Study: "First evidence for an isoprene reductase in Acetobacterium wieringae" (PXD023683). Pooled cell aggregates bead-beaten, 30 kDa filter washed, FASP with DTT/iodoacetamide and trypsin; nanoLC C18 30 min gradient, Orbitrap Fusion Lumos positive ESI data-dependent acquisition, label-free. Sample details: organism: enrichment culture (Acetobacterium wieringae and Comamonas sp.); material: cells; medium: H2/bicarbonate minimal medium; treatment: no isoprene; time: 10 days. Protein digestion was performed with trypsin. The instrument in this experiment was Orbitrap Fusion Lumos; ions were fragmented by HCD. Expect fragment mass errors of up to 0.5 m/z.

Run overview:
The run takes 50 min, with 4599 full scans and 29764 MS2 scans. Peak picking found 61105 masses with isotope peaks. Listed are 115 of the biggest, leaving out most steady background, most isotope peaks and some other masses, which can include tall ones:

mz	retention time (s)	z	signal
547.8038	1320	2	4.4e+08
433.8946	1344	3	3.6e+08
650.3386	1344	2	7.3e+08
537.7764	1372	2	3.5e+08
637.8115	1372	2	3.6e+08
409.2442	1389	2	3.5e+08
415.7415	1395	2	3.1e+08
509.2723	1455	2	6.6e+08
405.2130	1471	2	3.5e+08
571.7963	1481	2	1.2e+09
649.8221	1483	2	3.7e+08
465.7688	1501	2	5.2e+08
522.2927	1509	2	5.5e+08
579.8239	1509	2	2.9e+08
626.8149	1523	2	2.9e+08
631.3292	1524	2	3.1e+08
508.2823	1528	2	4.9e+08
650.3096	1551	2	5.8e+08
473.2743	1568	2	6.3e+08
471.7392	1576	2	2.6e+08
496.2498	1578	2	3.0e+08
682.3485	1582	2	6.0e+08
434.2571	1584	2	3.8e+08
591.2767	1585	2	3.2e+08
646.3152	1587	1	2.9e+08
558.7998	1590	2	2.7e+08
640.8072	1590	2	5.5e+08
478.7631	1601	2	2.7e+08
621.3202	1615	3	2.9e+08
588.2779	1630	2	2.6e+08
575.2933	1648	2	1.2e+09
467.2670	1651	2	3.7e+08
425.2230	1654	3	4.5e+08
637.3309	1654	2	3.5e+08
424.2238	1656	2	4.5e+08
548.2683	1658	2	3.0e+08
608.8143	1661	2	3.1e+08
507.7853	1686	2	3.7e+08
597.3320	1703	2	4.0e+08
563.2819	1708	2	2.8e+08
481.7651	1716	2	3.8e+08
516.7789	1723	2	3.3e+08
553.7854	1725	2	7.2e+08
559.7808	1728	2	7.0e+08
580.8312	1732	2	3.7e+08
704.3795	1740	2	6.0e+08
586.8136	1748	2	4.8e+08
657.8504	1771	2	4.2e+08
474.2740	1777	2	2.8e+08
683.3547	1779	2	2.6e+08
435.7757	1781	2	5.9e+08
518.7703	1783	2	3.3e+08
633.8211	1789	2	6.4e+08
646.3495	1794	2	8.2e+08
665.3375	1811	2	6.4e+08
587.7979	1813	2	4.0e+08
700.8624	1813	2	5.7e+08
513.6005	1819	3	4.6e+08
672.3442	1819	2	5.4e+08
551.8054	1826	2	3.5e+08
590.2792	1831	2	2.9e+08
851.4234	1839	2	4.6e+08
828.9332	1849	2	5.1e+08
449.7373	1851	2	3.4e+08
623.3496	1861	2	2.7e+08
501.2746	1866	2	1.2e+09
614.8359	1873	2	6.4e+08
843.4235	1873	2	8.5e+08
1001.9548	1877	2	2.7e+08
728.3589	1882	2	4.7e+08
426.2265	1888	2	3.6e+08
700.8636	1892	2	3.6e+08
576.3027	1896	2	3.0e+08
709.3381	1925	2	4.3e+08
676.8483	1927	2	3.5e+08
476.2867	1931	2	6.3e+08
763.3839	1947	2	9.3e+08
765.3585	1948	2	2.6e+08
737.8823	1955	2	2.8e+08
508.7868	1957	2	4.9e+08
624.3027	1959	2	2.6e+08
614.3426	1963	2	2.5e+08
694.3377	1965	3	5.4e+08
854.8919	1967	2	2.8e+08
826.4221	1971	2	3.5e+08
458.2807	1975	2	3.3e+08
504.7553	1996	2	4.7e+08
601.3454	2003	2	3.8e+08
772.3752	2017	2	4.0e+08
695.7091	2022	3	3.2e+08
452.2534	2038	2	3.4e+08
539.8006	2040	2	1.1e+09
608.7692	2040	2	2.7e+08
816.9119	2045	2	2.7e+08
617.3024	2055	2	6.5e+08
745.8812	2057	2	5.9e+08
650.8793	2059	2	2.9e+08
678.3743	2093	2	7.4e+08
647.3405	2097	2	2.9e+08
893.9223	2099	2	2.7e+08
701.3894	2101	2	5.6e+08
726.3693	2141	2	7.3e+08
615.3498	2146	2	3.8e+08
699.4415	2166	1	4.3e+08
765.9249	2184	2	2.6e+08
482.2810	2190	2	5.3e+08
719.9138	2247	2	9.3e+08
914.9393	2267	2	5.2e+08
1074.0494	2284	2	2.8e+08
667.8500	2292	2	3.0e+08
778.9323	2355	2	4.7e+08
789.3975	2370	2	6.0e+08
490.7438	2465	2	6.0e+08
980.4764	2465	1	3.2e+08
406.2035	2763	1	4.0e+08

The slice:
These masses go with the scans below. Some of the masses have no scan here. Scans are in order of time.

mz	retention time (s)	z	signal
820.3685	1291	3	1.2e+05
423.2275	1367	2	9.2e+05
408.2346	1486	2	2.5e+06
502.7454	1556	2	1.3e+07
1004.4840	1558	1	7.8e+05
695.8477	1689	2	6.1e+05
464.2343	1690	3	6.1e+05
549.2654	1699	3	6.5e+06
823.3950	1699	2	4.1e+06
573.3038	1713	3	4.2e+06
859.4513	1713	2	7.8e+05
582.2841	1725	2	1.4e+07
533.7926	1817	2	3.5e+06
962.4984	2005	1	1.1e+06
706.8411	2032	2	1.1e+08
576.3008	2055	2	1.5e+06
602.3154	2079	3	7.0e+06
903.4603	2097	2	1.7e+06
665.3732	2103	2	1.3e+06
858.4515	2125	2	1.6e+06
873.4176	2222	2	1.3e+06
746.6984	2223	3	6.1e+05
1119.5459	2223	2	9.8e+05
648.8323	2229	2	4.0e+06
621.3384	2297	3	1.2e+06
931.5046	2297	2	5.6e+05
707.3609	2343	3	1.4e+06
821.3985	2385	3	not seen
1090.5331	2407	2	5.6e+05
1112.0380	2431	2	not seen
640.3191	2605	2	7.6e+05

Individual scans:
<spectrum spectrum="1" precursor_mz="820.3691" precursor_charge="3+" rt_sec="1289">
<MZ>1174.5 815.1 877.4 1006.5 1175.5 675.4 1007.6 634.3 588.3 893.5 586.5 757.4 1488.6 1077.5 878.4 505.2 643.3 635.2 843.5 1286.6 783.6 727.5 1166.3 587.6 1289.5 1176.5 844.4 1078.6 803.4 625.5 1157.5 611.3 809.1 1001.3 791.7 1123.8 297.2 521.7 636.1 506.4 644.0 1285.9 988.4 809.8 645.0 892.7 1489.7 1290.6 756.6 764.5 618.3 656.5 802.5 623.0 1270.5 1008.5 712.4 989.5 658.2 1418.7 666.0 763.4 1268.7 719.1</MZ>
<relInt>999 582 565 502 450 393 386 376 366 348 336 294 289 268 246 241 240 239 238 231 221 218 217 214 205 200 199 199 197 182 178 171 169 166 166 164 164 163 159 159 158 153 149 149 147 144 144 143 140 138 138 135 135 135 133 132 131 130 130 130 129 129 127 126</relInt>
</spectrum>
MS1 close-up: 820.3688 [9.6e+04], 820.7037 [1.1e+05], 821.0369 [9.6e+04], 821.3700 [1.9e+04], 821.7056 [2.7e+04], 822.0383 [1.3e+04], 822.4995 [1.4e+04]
Candidate sequences: {"KSDQNEPAKAESPAENEEGGSER": "90%"}
Labelled peaks:
505.2: y(5)
634.3: y(6)
643.3: b(12)^2+
727.5: b(14)^2+
763.4: y(7)
877.4: y(8)
878.4: y(8) isotope
1006.5: y(9) or b(19)^2+
1077.5: y(10)
1166.3: y(22)^2+
1174.5: y(11)
1175.5: y(11) isotope

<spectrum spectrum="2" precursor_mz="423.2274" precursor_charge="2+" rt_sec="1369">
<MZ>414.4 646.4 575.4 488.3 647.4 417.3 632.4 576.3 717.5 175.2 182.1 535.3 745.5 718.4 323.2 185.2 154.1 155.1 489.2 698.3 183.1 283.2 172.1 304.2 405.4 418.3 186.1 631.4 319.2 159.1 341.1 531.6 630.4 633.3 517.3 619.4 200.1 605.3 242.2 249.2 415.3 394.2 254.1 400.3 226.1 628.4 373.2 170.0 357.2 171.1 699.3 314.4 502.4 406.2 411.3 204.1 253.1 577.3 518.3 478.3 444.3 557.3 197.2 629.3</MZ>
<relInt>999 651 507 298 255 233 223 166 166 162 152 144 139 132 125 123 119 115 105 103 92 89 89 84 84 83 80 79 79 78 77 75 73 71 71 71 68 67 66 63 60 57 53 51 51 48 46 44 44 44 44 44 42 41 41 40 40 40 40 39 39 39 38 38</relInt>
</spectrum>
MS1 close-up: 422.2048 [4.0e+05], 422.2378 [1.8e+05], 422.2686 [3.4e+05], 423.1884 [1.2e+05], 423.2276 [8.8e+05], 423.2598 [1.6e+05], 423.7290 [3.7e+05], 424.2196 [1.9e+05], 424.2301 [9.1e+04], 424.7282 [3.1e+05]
Candidate sequences: {"QAASALER": "99%"}
Labelled peaks:
172.1: a(2)
175.2: y(1)
182.1: b(2)-H2O
200.1: b(2)
253.1: b(3)-H2O
254.1: b(3)-NH3
304.2: y(2)
341.1: b(4)-NH3
400.3: y(3)-NH3
411.3: b(5)-H2O
414.4: prec-H2O^2+
417.3: y(3)
418.3: y(3) isotope
488.3: y(4)
489.2: y(4) isotope
557.3: y(5)-H2O
575.4: y(5)
576.3: y(5) isotope
628.4: y(6)-H2O
646.4: y(6)
647.4: y(6) isotope
717.5: y(7)

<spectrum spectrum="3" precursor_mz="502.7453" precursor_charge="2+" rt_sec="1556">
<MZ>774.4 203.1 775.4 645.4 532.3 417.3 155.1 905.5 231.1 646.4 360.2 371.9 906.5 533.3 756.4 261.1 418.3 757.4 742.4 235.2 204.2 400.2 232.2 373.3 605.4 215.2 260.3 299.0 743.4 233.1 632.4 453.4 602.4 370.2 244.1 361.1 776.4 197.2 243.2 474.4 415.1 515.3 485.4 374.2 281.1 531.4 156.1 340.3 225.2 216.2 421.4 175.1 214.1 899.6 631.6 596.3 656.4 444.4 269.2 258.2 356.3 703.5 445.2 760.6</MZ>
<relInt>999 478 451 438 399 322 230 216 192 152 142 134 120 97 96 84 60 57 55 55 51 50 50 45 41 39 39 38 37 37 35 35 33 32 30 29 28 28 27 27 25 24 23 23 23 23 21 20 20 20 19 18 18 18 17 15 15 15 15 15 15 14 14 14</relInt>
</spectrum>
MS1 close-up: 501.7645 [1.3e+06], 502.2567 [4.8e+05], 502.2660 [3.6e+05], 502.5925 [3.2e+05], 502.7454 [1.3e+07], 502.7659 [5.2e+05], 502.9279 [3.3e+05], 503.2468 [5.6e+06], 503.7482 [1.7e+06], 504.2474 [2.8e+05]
Candidate sequences: {"VMEIDGQGR": "99%"}
Labelled peaks:
203.1: a(2)
215.2: y(2)-NH3
231.1: b(2)
232.2: y(2)
360.2: y(3) or b(3)
400.2: y(4)-NH3
417.3: y(4)
418.3: y(4) isotope
453.4: y(8)^2+
515.3: y(5)-NH3
532.3: y(5)
533.3: y(5) isotope
645.4: y(6)
646.4: y(6) isotope
756.4: b(7)-NH3 or y(7)-H2O
774.4: y(7)
775.4: y(7) isotope
905.5: y(8)
906.5: y(8) isotope

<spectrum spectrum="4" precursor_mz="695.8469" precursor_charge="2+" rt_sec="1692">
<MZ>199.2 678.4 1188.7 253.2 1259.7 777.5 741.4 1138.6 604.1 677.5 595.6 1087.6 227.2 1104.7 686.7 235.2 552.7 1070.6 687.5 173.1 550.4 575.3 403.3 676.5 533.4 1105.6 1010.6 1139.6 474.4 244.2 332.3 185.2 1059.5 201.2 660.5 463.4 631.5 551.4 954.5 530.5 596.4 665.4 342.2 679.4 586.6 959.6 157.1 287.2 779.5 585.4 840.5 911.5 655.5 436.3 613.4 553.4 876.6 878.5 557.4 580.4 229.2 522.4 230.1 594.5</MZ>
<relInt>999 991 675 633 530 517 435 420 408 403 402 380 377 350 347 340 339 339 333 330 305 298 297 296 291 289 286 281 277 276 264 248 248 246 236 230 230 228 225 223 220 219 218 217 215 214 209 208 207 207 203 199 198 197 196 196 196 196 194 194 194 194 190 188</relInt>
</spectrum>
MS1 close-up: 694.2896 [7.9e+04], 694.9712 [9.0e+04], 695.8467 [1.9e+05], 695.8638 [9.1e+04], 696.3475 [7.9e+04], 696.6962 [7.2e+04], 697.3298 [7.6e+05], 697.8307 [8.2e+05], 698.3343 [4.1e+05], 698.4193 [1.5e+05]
Candidate sequences: {"ALFGAEHANVQPH": "99%"}
Labelled peaks:
157.1: a(2)
185.2: b(2)
235.2: y(2)-H2O
253.2: y(2)
332.3: b(3)
530.5: y(10)^2+
594.5: y(5)
604.1: y(11)^2+
660.5: y(12)^2+
665.4: y(6)
686.7: prec-H2O^2+
779.5: b(8)-H2O
911.5: b(9)
1010.6: b(10)
1059.5: y(10)
1138.6: b(11)
1139.6: b(11) isotope

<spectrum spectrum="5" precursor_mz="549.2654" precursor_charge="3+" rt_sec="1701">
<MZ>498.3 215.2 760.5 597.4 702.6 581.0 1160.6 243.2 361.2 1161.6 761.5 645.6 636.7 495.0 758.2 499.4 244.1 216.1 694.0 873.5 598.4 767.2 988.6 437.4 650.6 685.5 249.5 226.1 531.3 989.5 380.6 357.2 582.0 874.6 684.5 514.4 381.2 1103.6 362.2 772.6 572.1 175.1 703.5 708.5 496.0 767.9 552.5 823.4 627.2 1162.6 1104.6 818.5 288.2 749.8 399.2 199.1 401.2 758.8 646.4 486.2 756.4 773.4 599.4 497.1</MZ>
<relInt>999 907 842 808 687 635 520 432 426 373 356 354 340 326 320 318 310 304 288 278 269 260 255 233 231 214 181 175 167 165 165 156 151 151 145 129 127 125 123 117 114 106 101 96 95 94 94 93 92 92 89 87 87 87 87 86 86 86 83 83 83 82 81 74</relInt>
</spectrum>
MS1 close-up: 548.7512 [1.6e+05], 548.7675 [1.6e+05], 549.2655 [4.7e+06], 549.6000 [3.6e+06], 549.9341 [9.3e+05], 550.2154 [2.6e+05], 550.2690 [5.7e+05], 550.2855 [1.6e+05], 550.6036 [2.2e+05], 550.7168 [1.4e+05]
Candidate sequences: {"LENEGDDLYVHSVR": "99%"}
Labelled peaks:
175.1: y(1)
215.2: a(2)
243.2: b(2)
357.2: b(3)
361.2: y(3)
362.2: y(3) isotope
437.4: y(7)^2+
486.2: b(4)
495.0: y(8)^2+
498.3: y(4)
499.4: y(4) isotope
552.5: y(9)^2+
581.0: y(10)^2+
597.4: y(5)
598.4: y(5) isotope
645.6: y(11)^2+
702.6: y(12)^2+
760.5: y(6)
761.5: y(6) isotope
767.2: y(13)^2+
873.5: y(7)
874.6: y(7) isotope
988.6: y(8)
989.5: y(8) isotope
1103.6: y(9)
1104.6: y(9) isotope
1160.6: y(10)
1161.6: y(10) isotope

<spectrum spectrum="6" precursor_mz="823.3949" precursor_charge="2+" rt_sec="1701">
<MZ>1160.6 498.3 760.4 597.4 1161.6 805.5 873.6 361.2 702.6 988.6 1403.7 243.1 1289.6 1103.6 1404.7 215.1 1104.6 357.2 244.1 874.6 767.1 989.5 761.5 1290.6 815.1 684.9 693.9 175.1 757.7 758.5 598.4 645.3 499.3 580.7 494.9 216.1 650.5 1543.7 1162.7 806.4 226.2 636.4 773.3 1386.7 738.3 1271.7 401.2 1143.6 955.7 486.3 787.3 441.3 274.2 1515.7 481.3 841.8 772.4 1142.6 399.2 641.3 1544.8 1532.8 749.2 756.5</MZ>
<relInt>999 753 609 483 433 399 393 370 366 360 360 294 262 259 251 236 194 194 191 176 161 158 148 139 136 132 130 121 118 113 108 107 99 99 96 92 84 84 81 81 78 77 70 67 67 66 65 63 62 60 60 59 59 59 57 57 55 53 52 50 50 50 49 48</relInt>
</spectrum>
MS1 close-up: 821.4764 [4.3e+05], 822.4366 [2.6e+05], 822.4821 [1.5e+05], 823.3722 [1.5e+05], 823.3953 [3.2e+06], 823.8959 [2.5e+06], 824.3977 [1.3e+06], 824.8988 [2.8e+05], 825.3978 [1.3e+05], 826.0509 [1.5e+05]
The same neutral mass as scan 5, at another charge and at about the same time. The peaks in common include that scan's y(7), y(8), y(8)^2+, y(9), y(10), y(11)^2+, y(12)^2+ and y(13)^2+.
Candidate sequences: {"LENEGDDLYVHSVR": "99%"}
Labelled peaks:
175.1: y(1)
215.1: a(2)
226.2: b(2)-NH3
243.1: b(2)
274.2: y(2)
357.2: b(3)
361.2: y(3)
481.3: y(4)-NH3
486.3: b(4)
494.9: y(8)^2+
498.3: y(4)
499.3: y(4) isotope
597.4: y(5)
598.4: y(5) isotope
636.4: y(11)-H2O^2+
641.3: b(6)-NH3
645.3: y(11)^2+
702.6: y(12)^2+
760.4: y(6)
761.5: y(6) isotope
767.1: y(13)^2+
773.3: b(7)
873.6: y(7)
874.6: y(7) isotope
988.6: y(8)
989.5: y(8) isotope
1103.6: y(9)
1104.6: y(9) isotope
1142.6: y(10)-H2O
1143.6: y(10)-NH3
1160.6: y(10)
1161.6: y(10) isotope
1271.7: y(11)-H2O
1289.6: y(11)
1290.6: y(11) isotope
1386.7: y(12)-NH3
1403.7: y(12)
1404.7: y(12) isotope
1515.7: y(13)-NH3
1532.8: y(13)

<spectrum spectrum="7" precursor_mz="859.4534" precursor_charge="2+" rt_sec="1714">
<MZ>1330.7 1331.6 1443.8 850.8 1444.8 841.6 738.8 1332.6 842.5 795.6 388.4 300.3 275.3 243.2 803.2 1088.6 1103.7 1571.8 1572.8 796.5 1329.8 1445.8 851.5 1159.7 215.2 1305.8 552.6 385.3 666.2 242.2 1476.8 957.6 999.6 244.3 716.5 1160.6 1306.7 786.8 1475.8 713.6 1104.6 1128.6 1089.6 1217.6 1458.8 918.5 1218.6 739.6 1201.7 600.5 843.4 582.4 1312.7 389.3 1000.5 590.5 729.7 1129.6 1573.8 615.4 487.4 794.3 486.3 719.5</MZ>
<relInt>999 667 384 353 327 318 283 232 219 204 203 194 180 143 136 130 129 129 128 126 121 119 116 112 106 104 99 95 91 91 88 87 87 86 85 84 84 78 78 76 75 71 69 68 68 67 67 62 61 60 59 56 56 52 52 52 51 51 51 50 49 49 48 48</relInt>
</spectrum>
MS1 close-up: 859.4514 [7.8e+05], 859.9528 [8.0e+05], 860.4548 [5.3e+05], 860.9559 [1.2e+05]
Candidate sequences: {"IEGISDLRDESDLKK": "99%"}
Labelled peaks:
215.2: a(2)
243.2: b(2)
275.3: y(2)
300.3: b(3)
385.3: a(4)
388.4: y(3)
389.3: y(3) isotope
486.3: y(4)-NH3
552.6: y(9)^2+
590.5: y(5)
615.4: b(6)
719.5: y(6)
738.8: y(13)^2+
803.2: y(14)^2+
850.8: prec-H2O^2+
999.6: b(9)
1000.5: b(9) isotope
1103.7: y(9)
1104.6: y(9) isotope
1128.6: b(10)
1129.6: b(10) isotope
1201.7: y(10)-NH3
1305.8: y(11)
1306.7: y(11) isotope
1312.7: b(12)-H2O
1330.7: b(12)
1331.6: b(12) isotope
1443.8: b(13)
1444.8: b(13) isotope
1458.8: y(13)-NH3
1475.8: y(13)
1476.8: y(13) isotope
1571.8: b(14)
1572.8: b(14) isotope

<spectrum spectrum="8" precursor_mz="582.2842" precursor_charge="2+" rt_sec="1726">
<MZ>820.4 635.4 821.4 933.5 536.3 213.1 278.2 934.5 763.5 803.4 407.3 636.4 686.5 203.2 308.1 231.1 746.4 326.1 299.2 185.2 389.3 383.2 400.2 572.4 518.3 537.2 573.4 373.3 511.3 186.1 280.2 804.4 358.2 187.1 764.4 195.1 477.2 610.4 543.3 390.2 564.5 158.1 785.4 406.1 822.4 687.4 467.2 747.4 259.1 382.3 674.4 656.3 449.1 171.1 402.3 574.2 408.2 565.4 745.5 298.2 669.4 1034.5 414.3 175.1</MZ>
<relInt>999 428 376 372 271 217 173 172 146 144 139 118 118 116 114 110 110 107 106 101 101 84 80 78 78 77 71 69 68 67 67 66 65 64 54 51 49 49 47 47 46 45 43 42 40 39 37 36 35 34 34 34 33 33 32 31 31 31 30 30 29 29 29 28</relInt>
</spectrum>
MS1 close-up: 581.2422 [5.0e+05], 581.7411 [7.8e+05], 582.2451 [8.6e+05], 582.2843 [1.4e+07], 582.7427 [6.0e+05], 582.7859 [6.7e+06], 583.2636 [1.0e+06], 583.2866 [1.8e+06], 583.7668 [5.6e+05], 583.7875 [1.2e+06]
Candidate sequences: {"ETLGQVEEMK": "99%"}
Labelled peaks:
203.2: a(2)
213.1: b(2)-H2O
231.1: b(2)
278.2: y(2)
326.1: b(3)-H2O
373.3: a(4)
382.3: y(6)^2+
383.2: b(4)-H2O
389.3: y(3)-H2O
407.3: y(3)
408.2: y(3) isotope
467.2: y(8)^2+
511.3: b(5)-H2O
518.3: y(4)-H2O
536.3: y(4)
537.2: y(4) isotope
610.4: b(6)-H2O
635.4: y(5)
636.4: y(5) isotope
745.5: y(6)-H2O
746.4: y(6)-NH3
747.4: y(6)-NH3 isotope
763.5: y(6)
764.4: y(6) isotope
803.4: y(7)-NH3
804.4: y(7)-NH3 isotope
820.4: y(7)
821.4: y(7) isotope
933.5: y(8)
934.5: y(8) isotope
1034.5: y(9)

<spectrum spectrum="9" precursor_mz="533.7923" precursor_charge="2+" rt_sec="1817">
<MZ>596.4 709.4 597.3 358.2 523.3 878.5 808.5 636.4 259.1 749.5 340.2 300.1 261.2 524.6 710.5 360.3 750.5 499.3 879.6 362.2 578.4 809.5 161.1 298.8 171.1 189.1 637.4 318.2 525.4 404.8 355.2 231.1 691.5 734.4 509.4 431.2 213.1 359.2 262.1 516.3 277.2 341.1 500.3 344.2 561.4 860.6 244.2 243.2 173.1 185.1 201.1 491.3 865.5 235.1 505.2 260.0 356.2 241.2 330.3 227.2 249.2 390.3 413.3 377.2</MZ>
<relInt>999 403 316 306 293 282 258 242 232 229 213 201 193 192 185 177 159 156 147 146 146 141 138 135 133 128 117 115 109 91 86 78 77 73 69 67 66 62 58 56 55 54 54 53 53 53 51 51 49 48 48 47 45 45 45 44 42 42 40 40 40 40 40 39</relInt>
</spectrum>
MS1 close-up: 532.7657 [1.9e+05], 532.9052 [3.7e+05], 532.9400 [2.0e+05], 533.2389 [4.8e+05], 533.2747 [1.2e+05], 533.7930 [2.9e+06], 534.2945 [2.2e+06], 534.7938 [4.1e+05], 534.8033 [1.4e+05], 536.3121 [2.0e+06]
Candidate sequences: {"STELLYVNK": "99%"}
Labelled peaks:
161.1: a(2)
171.1: b(2)-H2O
189.1: b(2)
243.2: y(2)-H2O
244.2: y(2)-NH3
261.2: y(2)
300.1: b(3)-H2O
318.2: b(3)
360.3: y(3)
413.3: b(4)-H2O
431.2: b(4)
516.3: a(5)
523.3: y(4)
636.4: y(5)
637.4: y(5) isotope
749.5: y(6)
860.6: y(7)-H2O
878.5: y(7)
879.6: y(7) isotope

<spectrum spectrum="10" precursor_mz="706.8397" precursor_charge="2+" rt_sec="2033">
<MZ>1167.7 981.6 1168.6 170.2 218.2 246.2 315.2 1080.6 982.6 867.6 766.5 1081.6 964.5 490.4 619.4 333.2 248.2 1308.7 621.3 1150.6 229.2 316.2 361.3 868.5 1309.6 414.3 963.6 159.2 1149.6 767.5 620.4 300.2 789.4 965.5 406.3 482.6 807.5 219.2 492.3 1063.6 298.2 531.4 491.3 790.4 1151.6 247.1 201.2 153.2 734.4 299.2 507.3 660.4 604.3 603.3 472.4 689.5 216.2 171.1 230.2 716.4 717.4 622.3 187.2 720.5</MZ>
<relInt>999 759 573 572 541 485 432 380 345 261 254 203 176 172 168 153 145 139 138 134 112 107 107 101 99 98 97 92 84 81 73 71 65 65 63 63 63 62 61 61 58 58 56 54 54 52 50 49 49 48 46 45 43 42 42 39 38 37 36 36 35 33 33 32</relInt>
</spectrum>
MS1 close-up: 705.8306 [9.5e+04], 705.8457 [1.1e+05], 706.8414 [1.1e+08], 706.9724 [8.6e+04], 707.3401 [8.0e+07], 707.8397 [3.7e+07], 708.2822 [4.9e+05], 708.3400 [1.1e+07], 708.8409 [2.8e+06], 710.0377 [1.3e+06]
Candidate sequences: {"NMSVNTFEEITK": "99%"}
Labelled peaks:
218.2: a(2)
229.2: b(2)-NH3
246.2: b(2)
248.2: y(2)
315.2: b(3)-H2O
333.2: b(3)
361.3: y(3)
414.3: b(4)-H2O
472.4: y(4)-H2O
490.4: y(4)
619.4: y(5)
620.4: y(5) isotope
766.5: y(6)
767.5: y(6) isotope
867.6: y(7)
868.5: y(7) isotope
963.6: y(8)-H2O
964.5: y(8)-NH3
965.5: y(8)-NH3 isotope
981.6: y(8)
982.6: y(8) isotope
1063.6: y(9)-NH3
1080.6: y(9)
1081.6: y(9) isotope
1149.6: y(10)-H2O
1150.6: y(10)-NH3
1151.6: y(10)-NH3 isotope
1167.7: y(10)
1168.6: y(10) isotope

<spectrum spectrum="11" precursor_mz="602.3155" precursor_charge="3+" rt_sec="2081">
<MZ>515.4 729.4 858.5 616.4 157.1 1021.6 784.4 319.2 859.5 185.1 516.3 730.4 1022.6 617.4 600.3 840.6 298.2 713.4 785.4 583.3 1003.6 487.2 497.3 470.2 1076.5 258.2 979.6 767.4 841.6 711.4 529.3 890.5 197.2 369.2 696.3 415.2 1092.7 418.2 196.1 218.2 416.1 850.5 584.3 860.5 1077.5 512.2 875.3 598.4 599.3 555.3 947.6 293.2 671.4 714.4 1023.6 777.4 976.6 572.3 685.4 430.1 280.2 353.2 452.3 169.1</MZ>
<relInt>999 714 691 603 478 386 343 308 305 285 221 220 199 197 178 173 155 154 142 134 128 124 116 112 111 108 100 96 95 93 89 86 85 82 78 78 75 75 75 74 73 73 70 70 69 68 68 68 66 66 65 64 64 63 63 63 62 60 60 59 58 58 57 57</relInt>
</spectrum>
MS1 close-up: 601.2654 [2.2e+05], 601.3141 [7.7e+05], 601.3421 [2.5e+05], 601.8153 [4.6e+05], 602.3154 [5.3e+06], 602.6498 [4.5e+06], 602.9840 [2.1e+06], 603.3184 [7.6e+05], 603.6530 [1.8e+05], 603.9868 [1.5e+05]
Candidate sequences: {"AILGDENAYELTPVTAK": "99%"}
Labelled peaks:
157.1: a(2)
185.1: b(2)
218.2: y(2)
258.2: y(5)^2+
280.2: b(3)-H2O
298.2: b(3)
319.2: y(3)
418.2: y(4)
430.1: y(8)^2+
452.3: b(5)-H2O
470.2: b(5)
497.3: y(5)-H2O
515.4: y(5)
516.3: y(5) isotope
598.4: y(6)-H2O
616.4: y(6)
617.4: y(6) isotope
696.3: b(7)-NH3
711.4: y(7)-H2O
713.4: b(7)
714.4: b(7) isotope
729.4: y(7)
730.4: y(7) isotope
767.4: b(8)-NH3
784.4: b(8)
785.4: b(8) isotope
858.5: y(8)
859.5: y(8) isotope
947.6: b(9)
1021.6: y(9)
1022.6: y(9) isotope
1076.5: b(10)
1077.5: b(10) isotope
1092.7: y(10)

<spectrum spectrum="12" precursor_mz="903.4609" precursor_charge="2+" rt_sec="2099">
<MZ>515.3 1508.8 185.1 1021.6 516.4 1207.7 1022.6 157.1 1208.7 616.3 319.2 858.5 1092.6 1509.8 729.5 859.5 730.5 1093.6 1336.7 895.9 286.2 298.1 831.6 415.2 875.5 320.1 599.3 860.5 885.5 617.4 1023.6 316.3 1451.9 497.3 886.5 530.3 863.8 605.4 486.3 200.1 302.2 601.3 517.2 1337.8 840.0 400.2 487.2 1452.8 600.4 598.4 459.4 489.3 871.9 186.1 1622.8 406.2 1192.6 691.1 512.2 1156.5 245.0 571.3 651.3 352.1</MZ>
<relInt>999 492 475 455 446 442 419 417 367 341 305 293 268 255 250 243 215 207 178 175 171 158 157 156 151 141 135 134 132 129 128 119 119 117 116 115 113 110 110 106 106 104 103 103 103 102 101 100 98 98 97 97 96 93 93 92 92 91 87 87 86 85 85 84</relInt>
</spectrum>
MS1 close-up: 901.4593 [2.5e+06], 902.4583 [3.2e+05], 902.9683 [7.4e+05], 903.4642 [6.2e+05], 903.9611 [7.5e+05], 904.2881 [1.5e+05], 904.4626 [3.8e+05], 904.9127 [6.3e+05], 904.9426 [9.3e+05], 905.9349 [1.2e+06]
Relative to scan 11, this peptide measures about 0.98 Da heavier. Recurring here: that scan's b(2), y(3), y(5), y(6), y(7), y(8), y(9) and y(10).
Candidate sequences: {"AILGDEN[Deamidated]AYELTPVTAK": "90%"}
Labelled peaks:
157.1: a(2)
185.1: b(2)
200.1: y(2)-H2O
302.2: y(3)-NH3
319.2: y(3)
497.3: y(5)-H2O
515.3: y(5)
516.4: y(5) isotope
571.3: a(6)
598.4: y(6)-H2O
599.3: b(6)
616.3: y(6)
617.4: y(6) isotope
729.5: y(7)
858.5: y(8)
1021.6: y(9)
1092.6: y(10)
1093.6: y(10) isotope
1207.7: y(11)
1208.7: y(11) isotope
1336.7: y(12)
1337.8: y(12) isotope
1508.8: y(14)
1509.8: y(14) isotope

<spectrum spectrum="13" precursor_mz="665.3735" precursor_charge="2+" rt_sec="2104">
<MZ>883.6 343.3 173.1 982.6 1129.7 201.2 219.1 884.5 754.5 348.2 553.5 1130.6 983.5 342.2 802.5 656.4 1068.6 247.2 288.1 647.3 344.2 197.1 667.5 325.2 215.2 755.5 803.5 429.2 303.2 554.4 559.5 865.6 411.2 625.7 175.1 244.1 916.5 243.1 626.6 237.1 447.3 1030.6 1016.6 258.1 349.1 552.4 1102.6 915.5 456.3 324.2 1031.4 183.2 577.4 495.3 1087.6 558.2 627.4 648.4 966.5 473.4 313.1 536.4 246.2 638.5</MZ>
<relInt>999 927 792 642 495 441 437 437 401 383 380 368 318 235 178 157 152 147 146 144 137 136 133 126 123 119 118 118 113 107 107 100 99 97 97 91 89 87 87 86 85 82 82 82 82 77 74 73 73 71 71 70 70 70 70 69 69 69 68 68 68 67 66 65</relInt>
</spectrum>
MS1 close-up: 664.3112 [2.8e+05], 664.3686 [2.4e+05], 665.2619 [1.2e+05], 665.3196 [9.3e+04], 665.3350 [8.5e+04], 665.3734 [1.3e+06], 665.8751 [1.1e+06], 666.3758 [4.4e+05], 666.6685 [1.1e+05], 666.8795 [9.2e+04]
Candidate sequences: {"SLFVESNPIPVK": "99%"}
Labelled peaks:
173.1: a(2)
183.2: b(2)-H2O
201.2: b(2)
246.2: y(2)
325.2: y(3)-H2O
343.3: y(3)
348.2: b(3)
429.2: b(4)-H2O
447.3: b(4)
456.3: y(4)
536.4: y(5)-NH3
553.5: y(5)
554.4: y(5) isotope
558.2: b(5)-H2O
656.4: prec-H2O^2+
667.5: y(6)
754.5: y(7)
755.5: y(7) isotope
865.6: y(8)-H2O
883.6: y(8)
884.5: y(8) isotope
982.6: y(9)
983.5: y(9) isotope
1129.7: y(10)
1130.6: y(10) isotope

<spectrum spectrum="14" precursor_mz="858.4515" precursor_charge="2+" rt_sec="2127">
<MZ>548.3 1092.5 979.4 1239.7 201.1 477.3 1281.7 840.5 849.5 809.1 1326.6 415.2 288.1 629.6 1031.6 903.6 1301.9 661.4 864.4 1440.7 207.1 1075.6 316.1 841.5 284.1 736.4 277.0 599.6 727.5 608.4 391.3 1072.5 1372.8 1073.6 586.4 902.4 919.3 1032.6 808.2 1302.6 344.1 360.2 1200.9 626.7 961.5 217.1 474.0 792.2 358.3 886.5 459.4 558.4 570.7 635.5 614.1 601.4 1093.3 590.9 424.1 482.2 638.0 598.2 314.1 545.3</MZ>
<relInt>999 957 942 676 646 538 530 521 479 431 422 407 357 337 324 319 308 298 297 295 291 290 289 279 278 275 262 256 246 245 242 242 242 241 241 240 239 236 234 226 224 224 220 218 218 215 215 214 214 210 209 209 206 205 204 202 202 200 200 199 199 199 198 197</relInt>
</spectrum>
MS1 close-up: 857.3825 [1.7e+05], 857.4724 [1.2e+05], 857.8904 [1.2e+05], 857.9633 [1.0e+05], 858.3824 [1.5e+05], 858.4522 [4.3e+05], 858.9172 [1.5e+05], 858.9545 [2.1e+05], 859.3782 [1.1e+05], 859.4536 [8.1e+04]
Candidate sequences: {"VPFATQDEINAAVAAAK": "99%"}
Labelled peaks:
316.1: a(3)
344.1: b(3)
358.3: y(8)^2+
360.2: y(4)
415.2: b(4)
459.4: y(5)
601.4: y(7)
809.1: y(16)^2+
849.5: prec-H2O^2+
1072.5: y(11)
1301.9: y(13)
1372.8: y(14)

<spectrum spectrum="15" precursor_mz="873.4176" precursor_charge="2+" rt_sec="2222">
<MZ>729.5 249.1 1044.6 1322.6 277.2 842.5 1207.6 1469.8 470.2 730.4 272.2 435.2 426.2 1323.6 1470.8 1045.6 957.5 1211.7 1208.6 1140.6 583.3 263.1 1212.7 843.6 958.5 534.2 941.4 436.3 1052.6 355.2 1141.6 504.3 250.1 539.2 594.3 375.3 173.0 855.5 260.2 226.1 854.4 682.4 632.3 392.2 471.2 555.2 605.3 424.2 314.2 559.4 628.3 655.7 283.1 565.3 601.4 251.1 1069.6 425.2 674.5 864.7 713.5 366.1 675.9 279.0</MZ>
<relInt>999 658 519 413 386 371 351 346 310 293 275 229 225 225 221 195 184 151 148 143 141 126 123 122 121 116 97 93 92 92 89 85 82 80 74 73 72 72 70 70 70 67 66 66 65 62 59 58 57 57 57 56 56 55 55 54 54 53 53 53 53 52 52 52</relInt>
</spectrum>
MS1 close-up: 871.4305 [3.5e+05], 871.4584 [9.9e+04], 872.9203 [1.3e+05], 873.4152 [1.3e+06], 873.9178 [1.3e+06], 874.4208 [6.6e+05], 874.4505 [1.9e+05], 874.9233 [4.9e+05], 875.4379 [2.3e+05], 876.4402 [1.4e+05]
Candidate sequences: {"LYFDYSDLPQEDLK": "99%"}
Labelled peaks:
249.1: a(2)
277.2: b(2)
375.3: y(3)
424.2: b(3)
504.3: y(4)
539.2: b(4)
632.3: y(5)
674.5: a(5)
729.5: y(6)
730.4: y(6) isotope
842.5: y(7)
843.6: y(7) isotope
864.7: prec-H2O^2+
957.5: y(8)
958.5: y(8) isotope
1044.6: y(9)
1045.6: y(9) isotope
1207.6: y(10)
1208.6: y(10) isotope
1322.6: y(11)
1323.6: y(11) isotope
1469.8: y(12)
1470.8: y(12) isotope

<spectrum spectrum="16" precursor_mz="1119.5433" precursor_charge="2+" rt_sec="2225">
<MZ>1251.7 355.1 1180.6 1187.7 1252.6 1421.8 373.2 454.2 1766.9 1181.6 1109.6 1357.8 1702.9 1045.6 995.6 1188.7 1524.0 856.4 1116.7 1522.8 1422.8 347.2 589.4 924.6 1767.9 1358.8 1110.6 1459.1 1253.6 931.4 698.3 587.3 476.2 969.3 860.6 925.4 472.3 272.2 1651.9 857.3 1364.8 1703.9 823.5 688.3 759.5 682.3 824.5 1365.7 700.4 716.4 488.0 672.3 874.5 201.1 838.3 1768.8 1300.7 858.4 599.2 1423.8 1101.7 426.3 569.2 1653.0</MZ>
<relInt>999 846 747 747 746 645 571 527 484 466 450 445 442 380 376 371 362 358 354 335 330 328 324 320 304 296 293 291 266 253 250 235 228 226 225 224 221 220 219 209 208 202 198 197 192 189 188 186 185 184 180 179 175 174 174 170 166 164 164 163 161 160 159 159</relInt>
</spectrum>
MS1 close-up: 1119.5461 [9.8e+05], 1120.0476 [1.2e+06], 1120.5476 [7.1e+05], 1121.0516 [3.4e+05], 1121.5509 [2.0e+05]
Candidate sequences: {"DGVTVDETGIAANATSM[Oxidation]LESLK": "99%"}
Labelled peaks:
272.2: b(3)
347.2: y(3)
355.1: b(4)-H2O
373.2: b(4)
454.2: b(5)-H2O
472.3: b(5)
476.2: y(4)
569.2: b(6)-H2O
587.3: b(6)
589.4: y(5)
688.3: a(7)
698.3: b(7)-H2O
716.4: b(7)
823.5: y(7)
856.4: b(9)-H2O
857.3: b(9)-H2O isotope
874.5: b(9)
924.6: y(8)
925.4: y(8) isotope
995.6: y(9)
1109.6: y(10)
1180.6: y(11)
1181.6: y(11) isotope
1251.7: y(12)
1252.6: y(12) isotope
1364.8: y(13)
1365.7: y(13) isotope
1421.8: y(14)
1422.8: y(14) isotope
1522.8: y(15)
1524.0: y(15) isotope
1651.9: y(16)
1653.0: y(16) isotope
1766.9: y(17)
1767.9: y(17) isotope

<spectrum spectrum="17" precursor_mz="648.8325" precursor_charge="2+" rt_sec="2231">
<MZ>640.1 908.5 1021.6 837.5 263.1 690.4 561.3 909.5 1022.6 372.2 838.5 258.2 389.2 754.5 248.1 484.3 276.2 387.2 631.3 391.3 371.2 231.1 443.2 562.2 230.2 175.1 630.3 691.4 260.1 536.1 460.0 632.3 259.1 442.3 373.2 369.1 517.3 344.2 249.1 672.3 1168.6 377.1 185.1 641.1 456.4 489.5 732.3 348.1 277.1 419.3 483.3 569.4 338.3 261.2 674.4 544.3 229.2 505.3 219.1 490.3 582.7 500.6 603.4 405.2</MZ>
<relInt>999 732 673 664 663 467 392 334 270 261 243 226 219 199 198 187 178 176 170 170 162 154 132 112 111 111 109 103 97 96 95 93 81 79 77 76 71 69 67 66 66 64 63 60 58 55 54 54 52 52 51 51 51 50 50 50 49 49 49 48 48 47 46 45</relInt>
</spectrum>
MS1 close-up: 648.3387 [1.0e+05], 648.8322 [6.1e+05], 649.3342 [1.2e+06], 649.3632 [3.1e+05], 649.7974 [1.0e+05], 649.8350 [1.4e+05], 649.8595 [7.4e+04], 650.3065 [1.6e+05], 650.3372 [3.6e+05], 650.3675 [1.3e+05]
Candidate sequences: {"QFLAFEGLSER": "99%"}
Labelled peaks:
175.1: y(1)
248.1: a(2)
258.2: b(2)-H2O
276.2: b(2)
371.2: b(3)-H2O
372.2: b(3)-NH3
389.2: b(3)
391.3: y(3)
419.3: y(7)^2+
442.3: b(4)-H2O
443.2: b(4)-NH3
544.3: y(5)-NH3
561.3: y(5)
562.2: y(5) isotope
640.1: prec-H2O^2+
672.3: y(6)-H2O
690.4: y(6)
691.4: y(6) isotope
837.5: y(7)
838.5: y(7) isotope
908.5: y(8)
909.5: y(8) isotope
1021.6: y(9)
1022.6: y(9) isotope
1168.6: y(10)

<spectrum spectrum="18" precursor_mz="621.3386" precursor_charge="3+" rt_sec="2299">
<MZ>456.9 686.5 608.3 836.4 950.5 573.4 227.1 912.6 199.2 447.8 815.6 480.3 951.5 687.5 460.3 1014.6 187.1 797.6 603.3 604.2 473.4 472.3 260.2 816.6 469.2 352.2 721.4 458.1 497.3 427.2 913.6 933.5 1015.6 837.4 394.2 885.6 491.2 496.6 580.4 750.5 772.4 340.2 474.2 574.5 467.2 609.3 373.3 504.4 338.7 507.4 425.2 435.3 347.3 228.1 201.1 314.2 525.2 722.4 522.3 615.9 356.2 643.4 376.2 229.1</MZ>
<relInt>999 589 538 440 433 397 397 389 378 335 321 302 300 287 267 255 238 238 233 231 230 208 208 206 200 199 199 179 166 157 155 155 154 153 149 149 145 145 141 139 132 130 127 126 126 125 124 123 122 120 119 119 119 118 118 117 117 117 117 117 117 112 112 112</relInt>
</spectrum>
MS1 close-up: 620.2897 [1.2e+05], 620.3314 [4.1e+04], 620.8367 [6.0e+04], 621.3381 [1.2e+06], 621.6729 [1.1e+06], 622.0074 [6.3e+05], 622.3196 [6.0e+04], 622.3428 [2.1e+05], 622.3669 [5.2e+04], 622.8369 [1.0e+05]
Candidate sequences: {"DVHQQLDNPEIISLLK": "99%"}
Labelled peaks:
187.1: a(2) or y(3)^2+
260.2: y(2)
352.2: b(3)
373.3: y(3)
456.9: y(8)^2+
460.3: y(4)
480.3: b(4)
573.4: y(5)
574.5: y(5) isotope
608.3: b(5)
609.3: b(5) isotope
686.5: y(6)
687.5: y(6) isotope
721.4: b(6)
722.4: b(6) isotope
797.6: y(7)-H2O
815.6: y(7)
816.6: y(7) isotope
836.4: b(7)
837.4: b(7) isotope
912.6: y(8)
913.6: y(8) isotope
950.5: b(8)
951.5: b(8) isotope

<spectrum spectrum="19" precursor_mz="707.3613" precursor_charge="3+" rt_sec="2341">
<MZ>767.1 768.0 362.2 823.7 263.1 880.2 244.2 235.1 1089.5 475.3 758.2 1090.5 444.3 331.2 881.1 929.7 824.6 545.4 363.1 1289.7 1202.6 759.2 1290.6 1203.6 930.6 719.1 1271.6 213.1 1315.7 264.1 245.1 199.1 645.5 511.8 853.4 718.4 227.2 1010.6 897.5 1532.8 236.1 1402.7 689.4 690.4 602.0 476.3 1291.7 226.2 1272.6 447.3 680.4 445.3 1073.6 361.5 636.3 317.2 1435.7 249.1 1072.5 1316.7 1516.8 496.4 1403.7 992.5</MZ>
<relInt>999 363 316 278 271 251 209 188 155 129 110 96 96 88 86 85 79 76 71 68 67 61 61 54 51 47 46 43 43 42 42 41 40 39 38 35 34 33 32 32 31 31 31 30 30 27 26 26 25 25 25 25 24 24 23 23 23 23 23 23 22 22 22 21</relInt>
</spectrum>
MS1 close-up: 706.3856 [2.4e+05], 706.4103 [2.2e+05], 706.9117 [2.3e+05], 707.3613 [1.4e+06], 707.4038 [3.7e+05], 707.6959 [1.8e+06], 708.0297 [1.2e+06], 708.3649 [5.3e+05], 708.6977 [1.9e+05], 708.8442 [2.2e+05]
Candidate sequences: {"DFVLIPPDRVDYMDISPK": "99%"}
Labelled peaks:
226.2: y(2)-H2O
227.2: y(2)-NH3
235.1: a(2)
244.2: y(2)
263.1: b(2)
331.2: y(3)
362.2: b(3)
363.1: b(3) isotope
444.3: y(4)
445.3: y(4) isotope
475.3: b(4)
476.3: b(4) isotope
718.4: y(12)^2+
758.2: y(13)-H2O^2+ or y(13)-NH3^2+
767.1: y(13)^2+
823.7: y(14)^2+
853.4: y(7)
880.2: y(15)^2+
897.5: b(8)
929.7: y(16)^2+
1435.7: y(12)
1532.8: y(13)

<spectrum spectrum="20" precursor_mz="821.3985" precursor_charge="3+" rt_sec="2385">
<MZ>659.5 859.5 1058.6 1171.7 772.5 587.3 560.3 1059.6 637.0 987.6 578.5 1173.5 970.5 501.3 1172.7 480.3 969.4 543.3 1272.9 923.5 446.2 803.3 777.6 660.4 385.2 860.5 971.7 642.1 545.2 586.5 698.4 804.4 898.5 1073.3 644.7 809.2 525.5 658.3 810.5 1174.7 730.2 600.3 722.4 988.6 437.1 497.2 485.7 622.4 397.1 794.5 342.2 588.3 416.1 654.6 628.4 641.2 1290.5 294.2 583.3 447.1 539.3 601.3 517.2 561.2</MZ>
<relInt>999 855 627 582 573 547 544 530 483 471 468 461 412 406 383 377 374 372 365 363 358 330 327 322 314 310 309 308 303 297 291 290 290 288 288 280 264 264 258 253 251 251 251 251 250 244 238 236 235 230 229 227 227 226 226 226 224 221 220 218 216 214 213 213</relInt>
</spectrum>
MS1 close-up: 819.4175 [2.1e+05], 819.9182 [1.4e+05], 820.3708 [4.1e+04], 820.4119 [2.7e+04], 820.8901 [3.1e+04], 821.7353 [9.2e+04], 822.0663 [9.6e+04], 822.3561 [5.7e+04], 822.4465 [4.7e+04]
Candidate sequences: {"ANDDAGDGTTTATVLAQ[Deamidated]SIVNEGLK": "25%", "AN[Deamidated]DDAGDGTTTATVLAQSIVNEGLK": "20%", "ANDDAGDGTTTATVLAQSIVN[Deamidated]EGLK": "10%", "ANDDAGDGTTTATVLAQSIVNEGLK with an M+1 precursor": "5%"}
Labelled peaks (first sequence):
416.1: b(4)
446.2: y(4)
560.3: y(5)
561.2: y(5) isotope
587.3: b(13)-H2O^2+ or y(11)^2+
641.2: b(7)-H2O
659.5: y(6)
660.4: y(6) isotope
722.4: y(14)^2+
772.5: y(7)
859.5: y(8)
860.5: y(8) isotope
1059.6: y(10)
1172.7: y(11)
1290.5: b(14)

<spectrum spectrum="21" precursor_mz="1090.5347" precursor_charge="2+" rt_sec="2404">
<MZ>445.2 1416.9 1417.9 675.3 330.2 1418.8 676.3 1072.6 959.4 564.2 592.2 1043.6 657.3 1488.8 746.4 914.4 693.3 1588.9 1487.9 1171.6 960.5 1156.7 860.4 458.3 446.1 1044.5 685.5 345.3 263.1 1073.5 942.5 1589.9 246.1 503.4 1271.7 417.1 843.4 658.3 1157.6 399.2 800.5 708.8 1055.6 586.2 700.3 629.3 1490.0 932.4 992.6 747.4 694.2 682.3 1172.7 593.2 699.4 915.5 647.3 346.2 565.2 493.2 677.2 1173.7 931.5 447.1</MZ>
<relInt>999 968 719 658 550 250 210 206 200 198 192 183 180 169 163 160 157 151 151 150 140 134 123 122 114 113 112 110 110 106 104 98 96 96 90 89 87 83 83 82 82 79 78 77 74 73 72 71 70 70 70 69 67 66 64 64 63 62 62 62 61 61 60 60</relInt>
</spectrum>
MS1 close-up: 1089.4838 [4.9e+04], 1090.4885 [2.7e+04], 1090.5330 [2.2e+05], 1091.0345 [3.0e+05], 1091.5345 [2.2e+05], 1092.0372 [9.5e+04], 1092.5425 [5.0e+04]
Candidate sequences: {"[Gln->pyro-Glu]-QAM[Oxidation]DFTAPYLENDQVIVVK": "99%"}
Labelled peaks:
246.1: y(2)
330.2: b(3)
345.3: y(3)
417.1: a(4)
445.2: b(4)
446.1: b(4) isotope
458.3: y(4)
564.2: a(5)
592.2: b(5)
593.2: b(5) isotope
675.3: b(6)-H2O
685.5: y(6)
693.3: b(6)
694.2: b(6) isotope
708.8: y(12)^2+
746.4: b(7)-H2O
800.5: y(7)
843.4: b(8)-H2O
914.4: y(8)
915.5: y(8) isotope
1043.6: y(9)
1044.5: y(9) isotope
1156.7: y(10)
1157.6: y(10) isotope
1416.9: y(12)
1417.9: y(12) isotope
1487.9: y(13)
1488.8: y(13) isotope
1588.9: y(14)
1589.9: y(14) isotope

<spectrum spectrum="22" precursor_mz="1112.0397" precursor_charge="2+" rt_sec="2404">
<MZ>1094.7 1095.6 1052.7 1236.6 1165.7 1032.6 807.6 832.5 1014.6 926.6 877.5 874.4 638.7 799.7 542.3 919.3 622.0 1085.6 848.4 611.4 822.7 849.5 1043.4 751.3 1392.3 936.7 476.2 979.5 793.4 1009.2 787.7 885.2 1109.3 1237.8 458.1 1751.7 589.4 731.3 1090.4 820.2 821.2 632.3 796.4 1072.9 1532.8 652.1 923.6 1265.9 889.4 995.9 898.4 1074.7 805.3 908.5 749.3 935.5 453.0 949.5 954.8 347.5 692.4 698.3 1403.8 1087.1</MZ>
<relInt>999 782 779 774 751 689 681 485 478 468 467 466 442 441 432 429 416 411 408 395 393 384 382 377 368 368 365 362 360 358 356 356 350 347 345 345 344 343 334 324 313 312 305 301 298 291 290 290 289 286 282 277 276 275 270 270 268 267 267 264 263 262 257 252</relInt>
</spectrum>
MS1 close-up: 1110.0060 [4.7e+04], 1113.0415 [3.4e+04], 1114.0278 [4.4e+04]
Compared with scan 16, the neutral mass is about 15.01 Da lighter. Recurring here: that scan's b(9), y(3) and y(5). Shifted by that mass: scan 16's y(10) to 1094.7, y(11) to 1165.7, y(12) to 1236.6, y(17) to 1751.7.
Candidate sequences: {"DGVTVDETGIAAN[Deamidated]ATSMLESLK": "99%"}
Labelled peaks:
347.5: y(3)
589.4: y(5)
698.3: b(7)-H2O
807.6: y(7)
874.4: b(9)
908.5: y(8)
979.5: y(9)
1094.7: y(10)
1095.6: y(10) isotope
1165.7: y(11)
1236.6: y(12)
1237.8: y(12) isotope
1751.7: y(17)

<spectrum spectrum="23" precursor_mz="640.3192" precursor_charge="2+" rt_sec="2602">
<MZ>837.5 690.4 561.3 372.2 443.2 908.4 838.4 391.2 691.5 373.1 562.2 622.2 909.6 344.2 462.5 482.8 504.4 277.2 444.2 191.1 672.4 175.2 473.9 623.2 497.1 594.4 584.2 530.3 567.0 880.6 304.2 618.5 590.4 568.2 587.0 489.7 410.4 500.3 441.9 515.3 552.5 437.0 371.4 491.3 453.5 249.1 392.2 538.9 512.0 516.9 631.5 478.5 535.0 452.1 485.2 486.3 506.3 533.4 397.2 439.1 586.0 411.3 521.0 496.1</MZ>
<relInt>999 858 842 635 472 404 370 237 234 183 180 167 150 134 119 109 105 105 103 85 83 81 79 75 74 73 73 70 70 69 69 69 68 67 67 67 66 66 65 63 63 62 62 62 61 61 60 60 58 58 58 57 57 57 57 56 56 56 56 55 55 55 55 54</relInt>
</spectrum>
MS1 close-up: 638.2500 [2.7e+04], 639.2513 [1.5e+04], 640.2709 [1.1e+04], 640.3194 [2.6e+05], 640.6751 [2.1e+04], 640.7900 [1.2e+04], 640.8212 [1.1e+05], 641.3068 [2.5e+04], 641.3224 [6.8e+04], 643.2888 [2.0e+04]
Relative to scan 17, this peptide measures about 17.03 Da lighter. Recurring here: scan 17's y(1), y(3), y(5), y(6), y(7) and y(8). Shifted by that mass: that scan's b(3) to 372.2.
Candidate sequences: {"[Gln->pyro-Glu]-QFLAFEGLSER": "99%"}
Labelled peaks:
175.2: y(1)
304.2: y(2)
344.2: a(3)
372.2: b(3)
373.1: b(3) isotope
391.2: y(3)
392.2: y(3) isotope
443.2: b(4)
444.2: b(4) isotope
504.4: y(4)
561.3: y(5)
562.2: y(5) isotope
590.4: b(5)
672.4: y(6)-H2O
690.4: y(6)
691.5: y(6) isotope
837.5: y(7)
838.4: y(7) isotope
908.4: y(8)
909.6: y(8) isotope

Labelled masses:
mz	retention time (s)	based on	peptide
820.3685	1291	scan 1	KSDQNEPAKAESPAENEEGGSER
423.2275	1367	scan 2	QAASALER
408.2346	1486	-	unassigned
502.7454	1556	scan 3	VMEIDGQGR
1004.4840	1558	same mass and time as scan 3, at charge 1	VMEIDGQGR
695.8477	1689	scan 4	ALFGAEHANVQPH
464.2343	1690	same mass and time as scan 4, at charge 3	ALFGAEHANVQPH
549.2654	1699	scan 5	LENEGDDLYVHSVR
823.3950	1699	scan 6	LENEGDDLYVHSVR
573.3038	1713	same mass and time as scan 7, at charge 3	IEGISDLRDESDLKK
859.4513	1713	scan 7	IEGISDLRDESDLKK
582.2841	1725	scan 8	ETLGQVEEMK
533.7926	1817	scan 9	STELLYVNK
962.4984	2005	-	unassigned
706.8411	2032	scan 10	NMSVNTFEEITK
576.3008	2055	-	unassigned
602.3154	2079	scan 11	AILGDENAYELTPVTAK
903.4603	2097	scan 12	AILGDEN[Deamidated]AYELTPVTAK
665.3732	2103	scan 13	SLFVESNPIPVK
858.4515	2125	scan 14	VPFATQDEINAAVAAAK
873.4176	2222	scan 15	LYFDYSDLPQEDLK
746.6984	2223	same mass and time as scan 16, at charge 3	DGVTVDETGIAANATSM[Oxidation]LESLK
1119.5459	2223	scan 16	DGVTVDETGIAANATSM[Oxidation]LESLK
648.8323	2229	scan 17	QFLAFEGLSER
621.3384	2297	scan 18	DVHQQLDNPEIISLLK
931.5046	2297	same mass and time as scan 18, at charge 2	DVHQQLDNPEIISLLK
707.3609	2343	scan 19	DFVLIPPDRVDYMDISPK
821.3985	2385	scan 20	ANDDAGDGTTTATVLAQ[Deamidated]SIVNEGLK (only a guess)
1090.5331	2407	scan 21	[Gln->pyro-Glu]-QAM[Oxidation]DFTAPYLENDQVIVVK
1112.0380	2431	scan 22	DGVTVDETGIAAN[Deamidated]ATSMLESLK
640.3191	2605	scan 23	[Gln->pyro-Glu]-QFLAFEGLSER